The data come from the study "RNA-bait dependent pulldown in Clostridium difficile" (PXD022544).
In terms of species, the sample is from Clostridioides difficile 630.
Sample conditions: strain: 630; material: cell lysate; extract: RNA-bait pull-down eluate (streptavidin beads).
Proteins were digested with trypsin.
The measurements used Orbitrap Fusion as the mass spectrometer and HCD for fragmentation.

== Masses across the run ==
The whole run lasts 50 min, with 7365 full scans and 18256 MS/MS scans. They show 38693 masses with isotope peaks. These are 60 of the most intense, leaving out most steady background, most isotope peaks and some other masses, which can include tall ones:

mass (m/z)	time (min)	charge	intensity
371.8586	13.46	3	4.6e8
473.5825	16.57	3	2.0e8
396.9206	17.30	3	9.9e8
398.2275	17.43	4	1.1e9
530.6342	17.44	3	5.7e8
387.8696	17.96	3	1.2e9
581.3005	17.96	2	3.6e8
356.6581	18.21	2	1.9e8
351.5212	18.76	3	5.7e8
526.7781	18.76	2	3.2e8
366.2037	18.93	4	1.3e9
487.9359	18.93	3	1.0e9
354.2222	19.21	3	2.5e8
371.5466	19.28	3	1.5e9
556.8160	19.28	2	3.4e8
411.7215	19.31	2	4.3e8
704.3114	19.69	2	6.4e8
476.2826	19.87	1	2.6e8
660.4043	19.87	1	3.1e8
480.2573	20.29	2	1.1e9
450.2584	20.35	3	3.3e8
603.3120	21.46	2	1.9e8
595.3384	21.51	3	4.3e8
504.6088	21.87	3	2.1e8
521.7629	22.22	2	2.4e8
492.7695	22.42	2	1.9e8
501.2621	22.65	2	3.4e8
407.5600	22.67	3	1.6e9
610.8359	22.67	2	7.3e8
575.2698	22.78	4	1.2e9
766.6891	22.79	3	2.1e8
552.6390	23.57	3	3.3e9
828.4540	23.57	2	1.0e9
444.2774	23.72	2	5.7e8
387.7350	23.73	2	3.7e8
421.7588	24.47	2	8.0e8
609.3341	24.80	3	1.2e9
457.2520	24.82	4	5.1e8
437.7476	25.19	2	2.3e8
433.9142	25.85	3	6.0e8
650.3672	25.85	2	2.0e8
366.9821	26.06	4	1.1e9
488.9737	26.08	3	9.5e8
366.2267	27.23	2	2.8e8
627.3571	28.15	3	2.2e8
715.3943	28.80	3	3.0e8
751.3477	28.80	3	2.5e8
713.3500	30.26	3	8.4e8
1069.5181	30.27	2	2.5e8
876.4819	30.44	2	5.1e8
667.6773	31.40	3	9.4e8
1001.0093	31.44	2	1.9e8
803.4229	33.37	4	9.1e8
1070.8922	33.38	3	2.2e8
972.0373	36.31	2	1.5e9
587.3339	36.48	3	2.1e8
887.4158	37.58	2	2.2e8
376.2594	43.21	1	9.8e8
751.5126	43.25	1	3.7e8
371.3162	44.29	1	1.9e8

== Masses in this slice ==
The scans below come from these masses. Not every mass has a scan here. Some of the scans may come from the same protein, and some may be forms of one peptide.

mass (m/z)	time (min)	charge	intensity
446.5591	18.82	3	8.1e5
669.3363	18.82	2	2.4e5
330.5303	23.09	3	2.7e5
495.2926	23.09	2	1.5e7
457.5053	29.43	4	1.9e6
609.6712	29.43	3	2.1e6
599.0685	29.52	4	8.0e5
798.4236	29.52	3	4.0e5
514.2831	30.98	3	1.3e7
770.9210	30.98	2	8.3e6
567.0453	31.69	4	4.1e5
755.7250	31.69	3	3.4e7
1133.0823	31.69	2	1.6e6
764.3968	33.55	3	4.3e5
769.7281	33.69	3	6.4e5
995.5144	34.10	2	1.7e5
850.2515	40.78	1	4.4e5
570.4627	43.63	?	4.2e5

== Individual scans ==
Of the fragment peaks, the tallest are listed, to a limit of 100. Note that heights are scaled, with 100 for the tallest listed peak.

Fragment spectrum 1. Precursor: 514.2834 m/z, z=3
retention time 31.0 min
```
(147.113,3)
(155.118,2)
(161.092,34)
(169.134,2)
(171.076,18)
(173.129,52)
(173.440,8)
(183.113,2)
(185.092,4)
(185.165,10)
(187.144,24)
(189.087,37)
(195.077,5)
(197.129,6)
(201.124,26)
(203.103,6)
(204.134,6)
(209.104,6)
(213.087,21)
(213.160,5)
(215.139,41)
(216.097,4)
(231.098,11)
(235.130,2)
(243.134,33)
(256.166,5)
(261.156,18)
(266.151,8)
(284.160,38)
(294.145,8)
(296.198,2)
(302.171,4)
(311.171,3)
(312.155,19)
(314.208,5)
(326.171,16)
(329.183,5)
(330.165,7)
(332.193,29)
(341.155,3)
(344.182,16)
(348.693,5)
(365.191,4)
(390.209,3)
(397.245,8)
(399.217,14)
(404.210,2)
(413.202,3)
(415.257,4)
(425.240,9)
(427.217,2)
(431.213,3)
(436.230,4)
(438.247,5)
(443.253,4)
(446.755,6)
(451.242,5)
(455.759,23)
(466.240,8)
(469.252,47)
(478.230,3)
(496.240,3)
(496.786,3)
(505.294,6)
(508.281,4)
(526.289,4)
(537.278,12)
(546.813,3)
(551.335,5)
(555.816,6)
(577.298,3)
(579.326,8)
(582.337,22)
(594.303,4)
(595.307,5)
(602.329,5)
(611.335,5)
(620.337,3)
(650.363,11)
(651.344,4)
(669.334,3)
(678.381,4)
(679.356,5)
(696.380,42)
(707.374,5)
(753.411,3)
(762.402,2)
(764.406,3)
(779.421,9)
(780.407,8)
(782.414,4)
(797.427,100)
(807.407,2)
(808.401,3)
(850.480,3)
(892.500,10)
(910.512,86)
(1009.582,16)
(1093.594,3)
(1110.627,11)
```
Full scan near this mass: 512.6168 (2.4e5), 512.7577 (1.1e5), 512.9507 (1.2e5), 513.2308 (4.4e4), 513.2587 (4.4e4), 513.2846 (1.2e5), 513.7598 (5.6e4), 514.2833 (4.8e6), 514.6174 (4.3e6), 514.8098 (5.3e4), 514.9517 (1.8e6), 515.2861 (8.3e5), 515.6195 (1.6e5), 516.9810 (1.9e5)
Assigned peaks:
y1+	147.11
y2+	204.13
y3+	261.16
y4+	332.19
y5+	469.25
y5++	235.13
y6+	582.34
y7+	696.38
y7++	348.69
y8+	797.43
y8++	399.22
y9+	910.51
y9++	455.76
y10+	1009.58
y10++	505.29
y11+	1110.63
y11++	555.82
y12++	620.34
b2+	189.09
b3+	302.17
b4+	431.21
y7-NH3+	679.36
y8-H2O+	779.42
y8-NH3+	780.41
y8-H2O++	390.21
y9-H2O+	892.50
y9-H2O++	446.76
y11-NH3+	1093.59
y11-H2O++	546.81
y12-H2O++	611.34
b2-H2O+	171.08
b3-H2O+	284.16
b4-H2O+	413.20
a2+	161.09
precursor-H2O+++	508.28
TV-CO internal	173.13
TV-H2O internal	183.11
VL-CO internal	185.17
TL-CO internal	187.14
TL-H2O internal	197.13
TV internal	201.12
ET-CO internal	203.10
HA internal	209.10
ET-H2O internal	213.09
VL internal	213.16
TL internal	215.14
TN internal	216.10
ET internal	231.10
LE internal	243.13
TVL-H2O internal	296.20
LTN-H2O internal	311.17
ETV-H2O internal	312.16
TVL internal	314.21
TLE-H2O internal	326.17
LTN internal	329.18
ETV internal	330.17
TLE internal	344.18
NLH internal	365.19
TVLT internal	415.26
NLHA internal	436.23
LETV internal	443.25
TNLH internal	466.24
Top hit: STLETVLTNLHAGGK
How sure: 0.99
From: DNA gyrase subunit B (gyrB, Q18C89)

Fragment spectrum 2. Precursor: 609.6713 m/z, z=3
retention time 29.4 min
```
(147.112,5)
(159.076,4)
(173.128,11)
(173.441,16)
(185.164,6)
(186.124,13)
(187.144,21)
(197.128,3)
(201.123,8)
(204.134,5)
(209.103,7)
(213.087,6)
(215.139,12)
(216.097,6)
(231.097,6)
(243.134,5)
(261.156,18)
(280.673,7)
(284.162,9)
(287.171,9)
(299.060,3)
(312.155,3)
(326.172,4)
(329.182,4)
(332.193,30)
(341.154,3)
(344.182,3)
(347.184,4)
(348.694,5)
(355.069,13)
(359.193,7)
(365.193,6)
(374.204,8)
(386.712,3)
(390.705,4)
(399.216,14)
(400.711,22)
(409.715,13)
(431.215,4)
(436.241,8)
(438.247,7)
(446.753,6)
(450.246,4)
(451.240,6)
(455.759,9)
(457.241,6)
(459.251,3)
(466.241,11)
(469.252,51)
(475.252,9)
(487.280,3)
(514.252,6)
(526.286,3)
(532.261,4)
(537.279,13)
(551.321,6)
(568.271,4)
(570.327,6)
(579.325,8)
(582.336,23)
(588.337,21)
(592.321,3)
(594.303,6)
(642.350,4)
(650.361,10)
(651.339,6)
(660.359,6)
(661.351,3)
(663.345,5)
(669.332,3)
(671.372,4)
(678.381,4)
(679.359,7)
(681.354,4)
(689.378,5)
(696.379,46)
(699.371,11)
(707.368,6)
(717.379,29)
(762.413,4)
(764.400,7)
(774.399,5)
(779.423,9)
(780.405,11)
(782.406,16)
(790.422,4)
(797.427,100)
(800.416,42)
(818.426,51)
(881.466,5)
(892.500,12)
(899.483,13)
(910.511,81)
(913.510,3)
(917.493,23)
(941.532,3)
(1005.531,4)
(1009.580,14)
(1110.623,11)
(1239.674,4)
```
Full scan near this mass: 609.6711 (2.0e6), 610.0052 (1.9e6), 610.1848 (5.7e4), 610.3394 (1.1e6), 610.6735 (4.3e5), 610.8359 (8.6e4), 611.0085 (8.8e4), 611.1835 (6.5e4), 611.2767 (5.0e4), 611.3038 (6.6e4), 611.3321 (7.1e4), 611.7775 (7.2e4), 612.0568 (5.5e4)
Compared with scan 1, the neutral mass is about 286.16 Da heavier. Recurring here: scan 1's y7+, y7++, y8+, y8++, y9+, y9++, y10+ and y11+. Moved by the same mass: that scan's b2+ to 475.25 (b5+ here), b3+ to 588.34 (b6+ here), b4+ to 717.38 (b7+ here).
Assigned peaks:
y1+	147.11
y2+	204.13
y3+	261.16
y4+	332.19
y5+	469.25
y6+	582.34
y7+	696.38
y7++	348.69
y8+	797.43
y8++	399.22
y9+	910.51
y9++	455.76
y10+	1009.58
y11+	1110.62
y12+	1239.67
b2+	159.08
b3+	287.17
b4+	374.20
b5+	475.25
b6+	588.34
b7+	717.38
b7++	359.19
b8+	818.43
b8++	409.72
b9+	917.49
b9++	459.25
y2-H2O+	186.12
y7-NH3+	679.36
y8-H2O+	779.42
y8-NH3+	780.41
y8-NH3++	390.71
y9-H2O+	892.50
y9-H2O++	446.75
y15-NH3++	762.41
b5-H2O+	457.24
b6-H2O+	570.33
b7-H2O+	699.37
b8-H2O+	800.42
b8-H2O++	400.71
b9-H2O+	899.48
b9-H2O++	450.25
b13-NH3++	671.37
a7+	689.38
TV-CO internal	173.13
TL-CO internal	187.14
TL-H2O internal	197.13
TV internal	201.12
HA internal	209.10
ET-H2O internal	213.09
TL internal	215.14
TN internal	216.10
ET internal	231.10
LE internal	243.13
TLE-H2O internal	326.17
LTN internal	329.18
TLE internal	344.18
NLH internal	365.19
STLE internal	431.22
TNLH internal	466.24
Top hit: TGKSTLETVLTNLHAGGK
How sure: 0.99
From: DNA gyrase subunit B (gyrB, Q18C89)

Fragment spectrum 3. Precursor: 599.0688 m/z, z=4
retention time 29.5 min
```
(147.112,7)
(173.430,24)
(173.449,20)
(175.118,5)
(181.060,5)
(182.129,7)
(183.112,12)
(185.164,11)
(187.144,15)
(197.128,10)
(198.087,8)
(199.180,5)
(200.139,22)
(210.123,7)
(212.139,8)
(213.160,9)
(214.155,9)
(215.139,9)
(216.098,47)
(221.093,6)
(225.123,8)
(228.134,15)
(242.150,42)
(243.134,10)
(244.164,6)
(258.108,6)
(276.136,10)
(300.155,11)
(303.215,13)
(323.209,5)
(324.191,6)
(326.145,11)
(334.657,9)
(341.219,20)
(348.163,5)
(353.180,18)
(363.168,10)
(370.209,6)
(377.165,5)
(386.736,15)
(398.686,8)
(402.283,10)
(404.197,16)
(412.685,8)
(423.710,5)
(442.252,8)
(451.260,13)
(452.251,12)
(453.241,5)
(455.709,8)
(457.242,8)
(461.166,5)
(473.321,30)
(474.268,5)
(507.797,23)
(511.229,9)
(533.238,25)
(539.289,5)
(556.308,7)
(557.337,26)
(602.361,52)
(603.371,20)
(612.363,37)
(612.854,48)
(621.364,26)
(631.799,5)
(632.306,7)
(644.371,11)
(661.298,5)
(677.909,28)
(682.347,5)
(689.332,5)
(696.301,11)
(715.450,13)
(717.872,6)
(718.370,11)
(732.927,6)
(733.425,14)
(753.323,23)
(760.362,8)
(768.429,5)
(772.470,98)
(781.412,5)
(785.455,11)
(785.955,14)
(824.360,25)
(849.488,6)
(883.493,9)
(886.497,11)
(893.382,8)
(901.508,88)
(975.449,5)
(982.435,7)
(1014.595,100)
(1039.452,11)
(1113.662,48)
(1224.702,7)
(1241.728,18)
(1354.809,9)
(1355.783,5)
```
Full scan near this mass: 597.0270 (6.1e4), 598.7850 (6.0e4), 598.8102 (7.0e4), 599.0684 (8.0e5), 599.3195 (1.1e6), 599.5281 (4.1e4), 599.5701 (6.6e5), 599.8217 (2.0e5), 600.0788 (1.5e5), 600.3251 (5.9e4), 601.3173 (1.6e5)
Assigned peaks:
y1+	147.11
y2+	303.22
y3+	402.28
y4+	473.32
y5+	602.36
y6+	715.45
y7+	772.47
y7++	386.74
y8+	901.51
y8++	451.26
y9+	1014.60
y9++	507.80
y10+	1113.66
y10++	557.34
y11+	1241.73
y11++	621.36
y12+	1354.81
y12++	677.91
y14++	785.46
y16++	849.49
b2+	276.14
b3+	404.20
b4+	533.24
b5+	696.30
b6+	753.32
b6++	377.17
b7+	824.36
b7++	412.69
b9+	1039.45
y8-H2O+	883.49
y8-H2O++	442.25
y11-NH3+	1224.70
y11-H2O++	612.36
y11-NH3++	612.85
y13-H2O++	732.93
y13-NH3++	733.43
b2-CH4SO+	212.14
b5-CH4SO+	632.31
b7-CH4SO+	760.36
b8-H2O+	893.38
b9-CH4SO+	975.45
b9-H2O++	511.23
b11-H2O++	631.80
VL-CO internal	185.16
SQ-H2O internal	198.09
QV-CO internal	200.14
VL internal	213.16
QI-CO internal	214.16
LE-CO internal	215.14
SQ internal	216.10
YG internal	221.09
LE-H2O internal	225.12
QV internal	228.13
QI internal	242.15
LE internal	243.13
QE internal	258.11
LEG internal	300.16
IQV internal	341.22
QIQ internal	370.21
SQIQ internal	457.24
y14++ M+1	785.96
Top hit: M[+15.9949]KQEYGASQIQVLEGLEAVRK
How sure: 0.99
From: DNA gyrase subunit B (gyrB, Q18C89)

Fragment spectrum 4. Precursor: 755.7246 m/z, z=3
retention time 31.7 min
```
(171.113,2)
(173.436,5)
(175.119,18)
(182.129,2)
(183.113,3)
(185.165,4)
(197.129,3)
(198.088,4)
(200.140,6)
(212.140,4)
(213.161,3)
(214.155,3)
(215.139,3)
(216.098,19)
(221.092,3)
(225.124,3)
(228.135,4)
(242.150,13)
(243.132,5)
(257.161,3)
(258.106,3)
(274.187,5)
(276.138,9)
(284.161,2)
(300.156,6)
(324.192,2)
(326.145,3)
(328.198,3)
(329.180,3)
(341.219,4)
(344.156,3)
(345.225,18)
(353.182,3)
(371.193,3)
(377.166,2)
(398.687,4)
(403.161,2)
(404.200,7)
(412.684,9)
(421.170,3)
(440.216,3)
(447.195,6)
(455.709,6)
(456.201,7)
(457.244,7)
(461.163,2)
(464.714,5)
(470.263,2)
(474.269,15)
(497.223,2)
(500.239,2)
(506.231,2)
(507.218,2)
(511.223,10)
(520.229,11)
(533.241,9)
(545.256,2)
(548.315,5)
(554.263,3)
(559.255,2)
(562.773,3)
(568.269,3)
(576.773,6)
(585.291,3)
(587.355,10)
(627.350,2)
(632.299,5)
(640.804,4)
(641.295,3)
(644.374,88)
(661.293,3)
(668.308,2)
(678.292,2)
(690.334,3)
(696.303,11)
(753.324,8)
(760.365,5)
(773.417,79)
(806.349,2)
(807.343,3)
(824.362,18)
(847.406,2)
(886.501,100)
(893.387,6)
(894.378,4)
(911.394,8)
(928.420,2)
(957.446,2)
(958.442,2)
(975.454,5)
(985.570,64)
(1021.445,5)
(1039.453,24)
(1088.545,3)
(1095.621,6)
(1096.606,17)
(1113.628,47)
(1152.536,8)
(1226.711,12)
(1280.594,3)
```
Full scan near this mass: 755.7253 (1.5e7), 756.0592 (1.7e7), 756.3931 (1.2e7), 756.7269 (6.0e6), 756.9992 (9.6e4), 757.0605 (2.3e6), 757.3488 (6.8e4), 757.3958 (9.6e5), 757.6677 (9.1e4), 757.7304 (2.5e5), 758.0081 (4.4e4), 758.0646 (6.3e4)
Against scan 3, this peptide measures about 128.09 Da lighter. The peaks in common include scan 3's b3+, b4+, b5+, b6+, b6++, b7+, b7++ and b9+. Moved by the same mass: scan 3's y2+ to 175.12 (y1+ here), y3+ to 274.19 (y2+ here), y4+ to 345.23 (y3+ here), y5+ to 474.27 (y4+ here), y6+ to 587.36 (y5+ here).
Assigned peaks:
y1+	175.12
y2+	274.19
y3+	345.23
y4+	474.27
y5+	587.36
y6+	644.37
y7+	773.42
y8+	886.50
y9+	985.57
y10+	1113.63
y11+	1226.71
b2+	276.14
b3+	404.20
b4+	533.24
b5+	696.30
b6+	753.32
b6++	377.17
b7+	824.36
b7++	412.68
b8+	911.39
b8++	456.20
b9+	1039.45
b9++	520.23
b10+	1152.54
b10++	576.77
b11+	1280.59
b11++	640.80
b12++	690.33
y2-NH3+	257.16
y3-NH3+	328.20
y4-NH3+	457.24
y6-NH3+	627.35
y10-H2O+	1095.62
y10-NH3+	1096.61
y10-H2O++	548.32
b2-CH4SO+	212.14
b5-H2O+	678.29
b7-CH4SO+	760.37
b7-H2O+	806.35
b7-NH3+	807.34
b8-H2O+	893.39
b8-H2O++	447.20
b9-CH4SO+	975.45
b9-H2O+	1021.45
b9-H2O++	511.22
b10-CH4SO+	1088.55
a5+	668.31
GL internal	171.11
VL-CO internal	185.17
SQ-H2O internal	198.09
QV-CO internal	200.14
VL internal	213.16
QI-CO internal	214.16
SQ internal	216.10
YG internal	221.09
QV internal	228.14
QI internal	242.15
LEG internal	300.16
SQI internal	329.18
IQV internal	341.22
GASQ internal	344.16
GLEA internal	371.19
QEY-H2O internal	403.16
QEY internal	421.17
QVLE internal	470.26
Top hit: M[+15.9949]KQEYGASQIQVLEGLEAVR
How sure: 0.99
From: DNA gyrase subunit B (gyrB, Q18C89)

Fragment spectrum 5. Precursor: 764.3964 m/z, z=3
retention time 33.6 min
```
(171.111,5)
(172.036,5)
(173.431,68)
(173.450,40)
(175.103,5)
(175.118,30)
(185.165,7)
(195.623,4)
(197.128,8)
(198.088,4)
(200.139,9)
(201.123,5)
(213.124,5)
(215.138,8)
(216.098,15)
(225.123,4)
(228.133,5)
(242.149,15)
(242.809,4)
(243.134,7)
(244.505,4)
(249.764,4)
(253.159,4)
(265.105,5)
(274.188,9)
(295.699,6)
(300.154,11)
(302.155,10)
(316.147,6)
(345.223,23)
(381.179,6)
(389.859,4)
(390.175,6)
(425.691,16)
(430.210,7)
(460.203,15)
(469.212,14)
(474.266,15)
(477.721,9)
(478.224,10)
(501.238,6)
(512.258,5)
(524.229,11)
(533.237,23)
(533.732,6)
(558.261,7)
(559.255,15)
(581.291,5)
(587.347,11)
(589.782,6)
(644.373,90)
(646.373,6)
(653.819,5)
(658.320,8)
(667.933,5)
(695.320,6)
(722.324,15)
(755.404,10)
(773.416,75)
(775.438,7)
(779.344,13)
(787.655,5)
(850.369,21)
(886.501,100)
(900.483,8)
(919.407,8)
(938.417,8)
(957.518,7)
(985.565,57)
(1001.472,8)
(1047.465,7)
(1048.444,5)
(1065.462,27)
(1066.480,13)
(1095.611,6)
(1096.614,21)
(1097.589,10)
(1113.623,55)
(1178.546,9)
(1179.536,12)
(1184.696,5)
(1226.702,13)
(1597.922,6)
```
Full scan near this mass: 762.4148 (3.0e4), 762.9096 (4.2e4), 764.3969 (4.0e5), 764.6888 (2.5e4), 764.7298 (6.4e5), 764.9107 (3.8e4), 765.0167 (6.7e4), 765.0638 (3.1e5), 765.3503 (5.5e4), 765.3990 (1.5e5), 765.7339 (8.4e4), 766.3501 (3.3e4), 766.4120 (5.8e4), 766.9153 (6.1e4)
Against scan 4, this peptide measures about 26.02 Da heavier. Shared peaks include that scan's y4+, y5+, y6+, y7+, y8+, y9+, y10+ and y11+. Shifted by that mass: that scan's b2+ to 302.16, b3+ to 430.21, b4+ to 559.26, b5+ to 722.32, b6+ to 779.34.
Assigned peaks:
y1+	175.12
y2+	274.19
y3+	345.22
y4+	474.27
y5+	587.35
y6+	644.37
y7+	773.42
y8+	886.50
y9+	985.57
y10+	1113.62
y11+	1226.70
b2+	302.16
b3+	430.21
b4+	559.26
b5+	722.32
b6+	779.34
b6++	390.18
b7+	850.37
b7++	425.69
b8++	469.21
b9+	1065.46
b9++	533.24
b10+	1178.55
b10++	589.78
b11++	653.82
y7-H2O+	755.40
y10-H2O+	1095.61
y10-NH3+	1096.61
b8-H2O+	919.41
b8-H2O++	460.20
b9-H2O+	1047.47
b9-NH3+	1048.44
b9-H2O++	524.23
GL internal	171.11
SQ-H2O internal	198.09
QV-CO internal	200.14
LE-CO internal	215.14
SQ internal	216.10
LE-H2O internal	225.12
QV internal	228.13
QI internal	242.15
LE internal	243.13
LEG internal	300.15
Top hit: [+42.0106]-MKQEYGASQIQVLEGLEAVR
How sure: 0.99
From: DNA gyrase subunit B (gyrB, Q18C89)

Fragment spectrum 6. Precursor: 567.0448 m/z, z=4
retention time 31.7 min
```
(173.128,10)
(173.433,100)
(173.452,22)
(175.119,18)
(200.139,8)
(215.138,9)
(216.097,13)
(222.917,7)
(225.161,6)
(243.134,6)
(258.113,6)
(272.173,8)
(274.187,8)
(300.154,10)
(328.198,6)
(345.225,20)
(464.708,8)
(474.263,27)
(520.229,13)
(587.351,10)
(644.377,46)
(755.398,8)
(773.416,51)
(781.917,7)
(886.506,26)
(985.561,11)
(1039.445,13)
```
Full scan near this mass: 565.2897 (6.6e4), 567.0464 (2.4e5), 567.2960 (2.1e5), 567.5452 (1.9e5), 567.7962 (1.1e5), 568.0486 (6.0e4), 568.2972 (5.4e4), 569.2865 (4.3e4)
Same neutral mass as scan 4, at another charge and at about the same time. Recurring here: scan 4's y2+, y3+, y4+, y5+, y6+, y7+, y8+ and y9+.
Assigned peaks:
y1+	175.12
y2+	274.19
y3+	345.23
y4+	474.26
y5+	587.35
y6+	644.38
y7+	773.42
y8+	886.51
y9+	985.56
b9+	1039.45
b9++	520.23
y3-NH3+	328.20
y7-H2O+	755.40
LE-CO internal	215.14
SQ internal	216.10
LE internal	243.13
LEG internal	300.15
Top hit: M[+15.9949]KQEYGASQIQVLEGLEAVR
How sure: 0.99
From: DNA gyrase subunit B (gyrB, Q18C89)

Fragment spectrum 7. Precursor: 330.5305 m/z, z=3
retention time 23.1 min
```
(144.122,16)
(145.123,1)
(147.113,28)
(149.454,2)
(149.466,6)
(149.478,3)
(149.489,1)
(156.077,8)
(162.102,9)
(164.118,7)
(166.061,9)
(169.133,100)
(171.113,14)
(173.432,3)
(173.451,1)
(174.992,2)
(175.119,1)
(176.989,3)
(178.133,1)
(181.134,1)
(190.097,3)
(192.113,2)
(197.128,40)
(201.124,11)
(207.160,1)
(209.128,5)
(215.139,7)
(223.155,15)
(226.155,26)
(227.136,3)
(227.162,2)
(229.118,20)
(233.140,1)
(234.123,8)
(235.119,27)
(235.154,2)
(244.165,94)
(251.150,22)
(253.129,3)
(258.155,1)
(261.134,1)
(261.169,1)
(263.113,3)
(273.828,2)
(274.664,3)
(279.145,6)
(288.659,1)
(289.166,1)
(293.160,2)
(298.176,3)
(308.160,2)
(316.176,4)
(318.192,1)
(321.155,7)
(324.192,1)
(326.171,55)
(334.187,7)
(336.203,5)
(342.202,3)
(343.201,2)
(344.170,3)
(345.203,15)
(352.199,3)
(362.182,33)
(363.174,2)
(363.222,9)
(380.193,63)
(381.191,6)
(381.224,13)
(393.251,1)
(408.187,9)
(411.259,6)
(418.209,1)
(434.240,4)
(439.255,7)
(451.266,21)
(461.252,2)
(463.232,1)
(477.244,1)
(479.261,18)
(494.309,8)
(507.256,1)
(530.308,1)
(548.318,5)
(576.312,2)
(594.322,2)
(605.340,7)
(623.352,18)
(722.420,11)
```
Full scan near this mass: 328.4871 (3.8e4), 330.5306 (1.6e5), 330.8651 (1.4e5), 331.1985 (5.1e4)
Assigned peaks:
y1+	147.11
y2+	244.17
y3+	381.22
y4+	494.31
y5+	623.35
y6+	722.42
y7+++	273.83
b2+	171.11
y2-H2O+	226.16
y2-NH3+	227.14
y5-H2O+	605.34
PVE-H2O internal	308.16
VEI-H2O internal	324.19
PVE internal	326.17
VEI internal	342.20
EIH-H2O internal	362.18
EIH internal	380.19
IPVE internal	439.26
EIHP internal	477.24
VEIH internal	479.26
PVEIH internal	576.31
Top hit: GIPVEIHPK
How sure: 0.99
From: DNA gyrase subunit B (gyrB, Q18C89)

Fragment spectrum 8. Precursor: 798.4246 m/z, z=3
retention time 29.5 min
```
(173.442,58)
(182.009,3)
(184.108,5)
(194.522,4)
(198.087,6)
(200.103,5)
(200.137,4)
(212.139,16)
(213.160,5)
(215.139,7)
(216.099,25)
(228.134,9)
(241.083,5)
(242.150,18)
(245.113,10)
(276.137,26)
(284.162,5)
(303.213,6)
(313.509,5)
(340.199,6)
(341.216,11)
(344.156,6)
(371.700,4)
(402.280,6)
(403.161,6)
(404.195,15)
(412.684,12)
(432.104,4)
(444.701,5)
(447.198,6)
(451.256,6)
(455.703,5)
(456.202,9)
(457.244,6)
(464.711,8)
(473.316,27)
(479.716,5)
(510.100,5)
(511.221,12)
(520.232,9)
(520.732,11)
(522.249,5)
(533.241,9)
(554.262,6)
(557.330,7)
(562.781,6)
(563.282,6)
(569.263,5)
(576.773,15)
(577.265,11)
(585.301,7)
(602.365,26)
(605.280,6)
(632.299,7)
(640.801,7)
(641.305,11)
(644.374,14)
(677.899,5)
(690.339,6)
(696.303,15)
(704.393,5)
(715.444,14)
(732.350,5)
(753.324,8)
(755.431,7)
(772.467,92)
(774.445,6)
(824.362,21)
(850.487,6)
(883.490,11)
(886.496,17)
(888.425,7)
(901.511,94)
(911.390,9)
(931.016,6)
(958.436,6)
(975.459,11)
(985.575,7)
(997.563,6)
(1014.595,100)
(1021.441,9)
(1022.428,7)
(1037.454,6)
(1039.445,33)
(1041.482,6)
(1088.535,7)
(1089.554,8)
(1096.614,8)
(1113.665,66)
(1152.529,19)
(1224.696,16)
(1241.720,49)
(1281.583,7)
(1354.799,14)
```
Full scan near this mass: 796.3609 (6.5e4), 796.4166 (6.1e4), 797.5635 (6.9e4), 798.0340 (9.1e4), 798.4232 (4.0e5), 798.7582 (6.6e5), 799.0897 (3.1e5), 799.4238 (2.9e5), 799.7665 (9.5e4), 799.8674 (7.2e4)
Same neutral mass as scan 3, at another charge and at about the same time. Shared peaks include scan 3's y8+, y8++, y9+, y10+, y10++, y11+, y12+ and y12++.
Assigned peaks:
y2+	303.21
y3+	402.28
y4+	473.32
y5+	602.37
y6+	715.44
y7+	772.47
y8+	901.51
y8++	451.26
y9+	1014.60
y10+	1113.67
y10++	557.33
y11+	1241.72
y12+	1354.80
y12++	677.90
y17++	931.02
b2+	276.14
b3+	404.20
b4+	533.24
b5+	696.30
b6+	753.32
b7+	824.36
b7++	412.68
b8+	911.39
b8++	456.20
b9+	1039.45
b9++	520.23
b10+	1152.53
b10++	576.77
b11++	640.80
b12++	690.34
y7-NH3+	755.43
y8-H2O+	883.49
y9-NH3+	997.56
y11-NH3+	1224.70
b2-CH4SO+	212.14
b3-CH4SO+	340.20
b8-H2O++	447.20
b9-CH4SO+	975.46
b9-H2O+	1021.44
b9-NH3+	1022.43
b9-H2O++	511.22
b10-CH4SO+	1088.54
b11-NH3++	632.30
SQ-H2O internal	198.09
QV-CO internal	200.14
VL internal	213.16
SQ internal	216.10
QV internal	228.13
QI internal	242.15
IQV internal	341.22
GASQ internal	344.16
SQIQ internal	457.24
b9++ M+1	520.73
Top hit: M[+15.9949]KQEYGASQIQVLEGLEAVRK
How sure: 0.99
From: DNA gyrase subunit B (gyrB, Q18C89)

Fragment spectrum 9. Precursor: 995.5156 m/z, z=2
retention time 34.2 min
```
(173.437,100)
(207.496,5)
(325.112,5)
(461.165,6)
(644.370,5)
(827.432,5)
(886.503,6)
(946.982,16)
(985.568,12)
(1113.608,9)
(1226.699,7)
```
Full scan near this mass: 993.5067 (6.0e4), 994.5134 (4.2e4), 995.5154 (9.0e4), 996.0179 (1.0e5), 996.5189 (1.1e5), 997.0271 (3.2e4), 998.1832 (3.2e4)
Against scan 6, the neutral mass is about 275.13 Da lighter. Recurring here: scan 6's y6+, y8+ and y9+.
Assigned peaks:
y6+	644.37
y8+	886.50
y9+	985.57
y10+	1113.61
y11+	1226.70
b4-NH3+	461.17
Top hit: QEYGASQIQVLEGLEAVR
How sure: 0.90
From: DNA gyrase subunit B (gyrB, Q18C89)

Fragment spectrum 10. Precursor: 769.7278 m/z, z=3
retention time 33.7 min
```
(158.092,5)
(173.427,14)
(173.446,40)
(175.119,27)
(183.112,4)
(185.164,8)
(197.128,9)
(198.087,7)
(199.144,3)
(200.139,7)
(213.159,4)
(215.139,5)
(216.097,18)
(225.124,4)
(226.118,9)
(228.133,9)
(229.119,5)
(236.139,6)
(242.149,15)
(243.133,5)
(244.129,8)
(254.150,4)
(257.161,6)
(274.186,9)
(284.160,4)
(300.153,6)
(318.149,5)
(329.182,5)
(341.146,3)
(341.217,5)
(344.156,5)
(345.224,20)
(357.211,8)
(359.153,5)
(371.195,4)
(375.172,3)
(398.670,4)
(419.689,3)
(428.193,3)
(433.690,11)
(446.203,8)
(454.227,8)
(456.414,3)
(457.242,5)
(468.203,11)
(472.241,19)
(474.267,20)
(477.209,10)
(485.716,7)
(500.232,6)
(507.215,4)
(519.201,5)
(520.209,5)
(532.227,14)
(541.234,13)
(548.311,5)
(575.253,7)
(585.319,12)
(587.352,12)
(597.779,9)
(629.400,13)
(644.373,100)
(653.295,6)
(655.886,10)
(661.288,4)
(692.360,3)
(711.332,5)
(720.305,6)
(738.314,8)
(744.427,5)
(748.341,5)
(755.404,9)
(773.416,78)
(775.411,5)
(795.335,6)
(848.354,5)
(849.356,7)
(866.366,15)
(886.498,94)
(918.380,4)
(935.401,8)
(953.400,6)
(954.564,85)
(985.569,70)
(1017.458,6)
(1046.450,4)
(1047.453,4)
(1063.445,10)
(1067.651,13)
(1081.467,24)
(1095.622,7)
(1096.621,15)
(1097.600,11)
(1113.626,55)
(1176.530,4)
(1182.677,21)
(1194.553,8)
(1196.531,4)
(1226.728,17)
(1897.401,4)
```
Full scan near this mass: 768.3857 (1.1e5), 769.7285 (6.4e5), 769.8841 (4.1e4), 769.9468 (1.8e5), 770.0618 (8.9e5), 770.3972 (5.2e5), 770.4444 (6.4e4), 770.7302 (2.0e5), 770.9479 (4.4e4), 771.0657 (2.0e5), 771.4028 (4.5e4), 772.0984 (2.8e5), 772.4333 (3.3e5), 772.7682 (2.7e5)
Relative to scan 5, the neutral mass is about 15.99 Da heavier. Shared peaks include scan 5's y3+, y4+, y5+, y6+, y7+, y8+, y9+ and y10+. Shifted by that mass: scan 5's b2+ to 318.15, b3+ to 446.20, b4+ to 575.25, b5+ to 738.31, b6+ to 795.34.
Assigned peaks:
y1+	175.12
y2+	274.19
y3+	345.22
y4+	474.27
y5+	587.35
y6+	644.37
y7+	773.42
y8+	886.50
y9+	985.57
y10+	1113.63
b2+	318.15
b3+	446.20
b4+	575.25
b5+	738.31
b6+	795.34
b7+	866.37
b7++	433.69
b8+	953.40
b8++	477.21
b9+	1081.47
b9++	541.23
b10+	1194.55
b10++	597.78
b12++	711.33
y1-NH3+	158.09
y2-NH3+	257.16
y4-NH3+	457.24
y7-H2O+	755.40
y10-H2O+	1095.62
y10-H2O++	548.31
b2-CH4SO+	254.15
b3-H2O+	428.19
b5-H2O+	720.31
b7-H2O+	848.35
b7-NH3+	849.36
b8-H2O+	935.40
b8-H2O++	468.20
b9-CH4SO+	1017.46
b9-H2O+	1063.45
b9-H2O++	532.23
b10-H2O+	1176.53
b11-NH3++	653.30
VL-CO internal	185.16
SQ-H2O internal	198.09
QV-CO internal	200.14
VL internal	213.16
LE-CO internal	215.14
SQ internal	216.10
LE-H2O internal	225.12
QV internal	228.13
QI internal	242.15
LE internal	243.13
SQI internal	329.18
IQV internal	341.22
GASQ internal	344.16
GLEA internal	371.20
Top hit: [+42.0106]-M[+15.9949]KQEYGASQIQVLEGLEAVR
How sure: 0.98
From: DNA gyrase subunit B (gyrB, Q18C89)

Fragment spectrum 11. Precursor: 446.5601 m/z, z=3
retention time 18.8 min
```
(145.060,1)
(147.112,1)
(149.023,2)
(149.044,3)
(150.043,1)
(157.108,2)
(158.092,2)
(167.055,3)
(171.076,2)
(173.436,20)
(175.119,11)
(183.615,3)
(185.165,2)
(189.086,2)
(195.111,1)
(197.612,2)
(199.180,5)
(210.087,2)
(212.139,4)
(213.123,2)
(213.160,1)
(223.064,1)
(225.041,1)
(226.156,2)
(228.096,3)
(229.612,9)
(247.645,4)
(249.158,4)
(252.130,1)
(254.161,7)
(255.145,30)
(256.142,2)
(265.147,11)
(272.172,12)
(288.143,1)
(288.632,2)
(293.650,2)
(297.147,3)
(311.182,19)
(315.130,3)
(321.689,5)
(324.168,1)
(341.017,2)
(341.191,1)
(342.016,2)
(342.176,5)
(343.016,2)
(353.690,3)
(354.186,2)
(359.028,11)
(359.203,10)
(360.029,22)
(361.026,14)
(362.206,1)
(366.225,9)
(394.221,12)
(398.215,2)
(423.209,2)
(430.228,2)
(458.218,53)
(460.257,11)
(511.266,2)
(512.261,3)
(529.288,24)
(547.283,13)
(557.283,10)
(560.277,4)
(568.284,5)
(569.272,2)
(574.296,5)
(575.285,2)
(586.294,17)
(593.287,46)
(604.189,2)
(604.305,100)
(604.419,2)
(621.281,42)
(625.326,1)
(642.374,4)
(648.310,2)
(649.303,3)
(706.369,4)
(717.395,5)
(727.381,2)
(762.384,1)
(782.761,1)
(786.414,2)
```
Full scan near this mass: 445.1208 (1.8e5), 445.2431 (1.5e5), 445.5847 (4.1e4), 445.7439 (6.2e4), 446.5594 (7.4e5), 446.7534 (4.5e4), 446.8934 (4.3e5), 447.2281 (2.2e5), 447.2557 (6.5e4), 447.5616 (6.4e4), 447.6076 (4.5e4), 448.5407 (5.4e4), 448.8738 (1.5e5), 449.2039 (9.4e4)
Assigned peaks:
y1+	175.12
y2+	272.17
y3+	359.20
y5+	547.28
y6+	604.31
y7+	717.40
b2+	254.16
b3+	311.18
b4+	458.22
b4++	229.61
b5+	621.28
y1-H2O+	157.11
y1-NH3+	158.09
y2-NH3+	255.15
y3-H2O+	341.19
y3-NH3+	342.18
y6-H2O+	586.29
y6-H2O++	293.65
b4-CH4SO+	394.22
b5-CH4SO+	557.28
a5+	593.29
GS internal	145.06
ST-H2O internal	171.08
ST internal	189.09
Top hit: RPGM[+15.9949]YIGSTSPR
How sure: 0.99
From: DNA gyrase subunit B (gyrB, Q18C89)

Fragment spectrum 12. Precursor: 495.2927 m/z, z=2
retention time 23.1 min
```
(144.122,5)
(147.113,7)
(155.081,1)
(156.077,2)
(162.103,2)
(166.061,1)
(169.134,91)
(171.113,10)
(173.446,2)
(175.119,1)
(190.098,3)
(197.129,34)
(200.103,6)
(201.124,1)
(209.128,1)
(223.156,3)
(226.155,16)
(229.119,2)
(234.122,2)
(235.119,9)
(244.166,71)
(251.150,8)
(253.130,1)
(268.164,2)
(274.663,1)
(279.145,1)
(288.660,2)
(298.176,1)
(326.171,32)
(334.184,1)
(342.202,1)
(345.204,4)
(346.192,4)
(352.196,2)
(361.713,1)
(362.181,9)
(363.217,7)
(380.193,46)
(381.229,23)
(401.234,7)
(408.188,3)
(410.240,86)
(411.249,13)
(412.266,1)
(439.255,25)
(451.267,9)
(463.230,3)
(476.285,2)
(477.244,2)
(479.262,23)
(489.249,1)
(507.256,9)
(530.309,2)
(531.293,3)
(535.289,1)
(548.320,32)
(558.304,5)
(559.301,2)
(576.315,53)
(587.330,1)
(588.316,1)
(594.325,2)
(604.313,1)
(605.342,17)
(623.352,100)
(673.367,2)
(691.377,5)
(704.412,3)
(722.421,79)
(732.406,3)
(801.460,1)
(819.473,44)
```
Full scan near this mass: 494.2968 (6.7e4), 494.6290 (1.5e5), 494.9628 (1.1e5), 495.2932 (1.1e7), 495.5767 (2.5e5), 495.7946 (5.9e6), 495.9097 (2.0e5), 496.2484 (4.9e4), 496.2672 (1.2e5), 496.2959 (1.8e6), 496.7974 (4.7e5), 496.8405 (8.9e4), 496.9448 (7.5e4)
The same neutral mass as scan 7, at another charge and at about the same time. Recurring here: that scan's b2+, y1+, y2+, y3+, y5+ and y6+.
Assigned peaks:
y1+	147.11
y2+	244.17
y3+	381.23
y5+	623.35
y6+	722.42
y6++	361.71
y7+	819.47
y7++	410.24
b2+	171.11
b3+	268.16
y2-H2O+	226.16
y5-H2O+	605.34
y6-H2O+	704.41
y7-H2O+	801.46
y7-H2O++	401.23
PV-CO internal	169.13
PV internal	197.13
VE-CO internal	201.12
IH-CO internal	223.16
VE internal	229.12
HP internal	235.12
IH internal	251.15
PVE internal	326.17
VEI internal	342.20
EIH-H2O internal	362.18
EIH internal	380.19
IPVE internal	439.26
EIHP internal	477.24
VEIH internal	479.26
PVEIH internal	576.32
PVEIHP internal	673.37
Top hit: GIPVEIHPK
How sure: 0.99
From: DNA gyrase subunit B (gyrB, Q18C89)

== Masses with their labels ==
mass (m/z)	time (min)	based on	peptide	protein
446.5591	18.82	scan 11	RPGM[+15.9949]YIGSTSPR	gyrB
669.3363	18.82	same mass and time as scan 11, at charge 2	RPGM[+15.9949]YIGSTSPR	gyrB
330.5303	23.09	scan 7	GIPVEIHPK	gyrB
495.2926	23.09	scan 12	GIPVEIHPK	gyrB
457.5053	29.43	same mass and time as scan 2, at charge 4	TGKSTLETVLTNLHAGGK	gyrB
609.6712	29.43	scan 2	TGKSTLETVLTNLHAGGK	gyrB
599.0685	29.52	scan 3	M[+15.9949]KQEYGASQIQVLEGLEAVRK	gyrB
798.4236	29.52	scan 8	M[+15.9949]KQEYGASQIQVLEGLEAVRK	gyrB
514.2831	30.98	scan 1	STLETVLTNLHAGGK	gyrB
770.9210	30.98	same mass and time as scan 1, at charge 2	STLETVLTNLHAGGK	gyrB
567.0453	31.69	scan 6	M[+15.9949]KQEYGASQIQVLEGLEAVR	gyrB
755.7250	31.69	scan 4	M[+15.9949]KQEYGASQIQVLEGLEAVR	gyrB
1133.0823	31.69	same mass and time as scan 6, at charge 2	M[+15.9949]KQEYGASQIQVLEGLEAVR	gyrB
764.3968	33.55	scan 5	[+42.0106]-MKQEYGASQIQVLEGLEAVR	gyrB
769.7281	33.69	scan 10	[+42.0106]-M[+15.9949]KQEYGASQIQVLEGLEAVR	gyrB
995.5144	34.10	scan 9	QEYGASQIQVLEGLEAVR	gyrB
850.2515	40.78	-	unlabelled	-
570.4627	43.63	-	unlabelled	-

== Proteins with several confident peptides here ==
- Scans 1, 2, 3, 4, 5, 6, 7, 8, 9, 10, 11 and 12: 7 peptides of DNA gyrase subunit B (gyrB, Q18C89). These scans cover residues 1-33 and 76-102 of its 633 residues.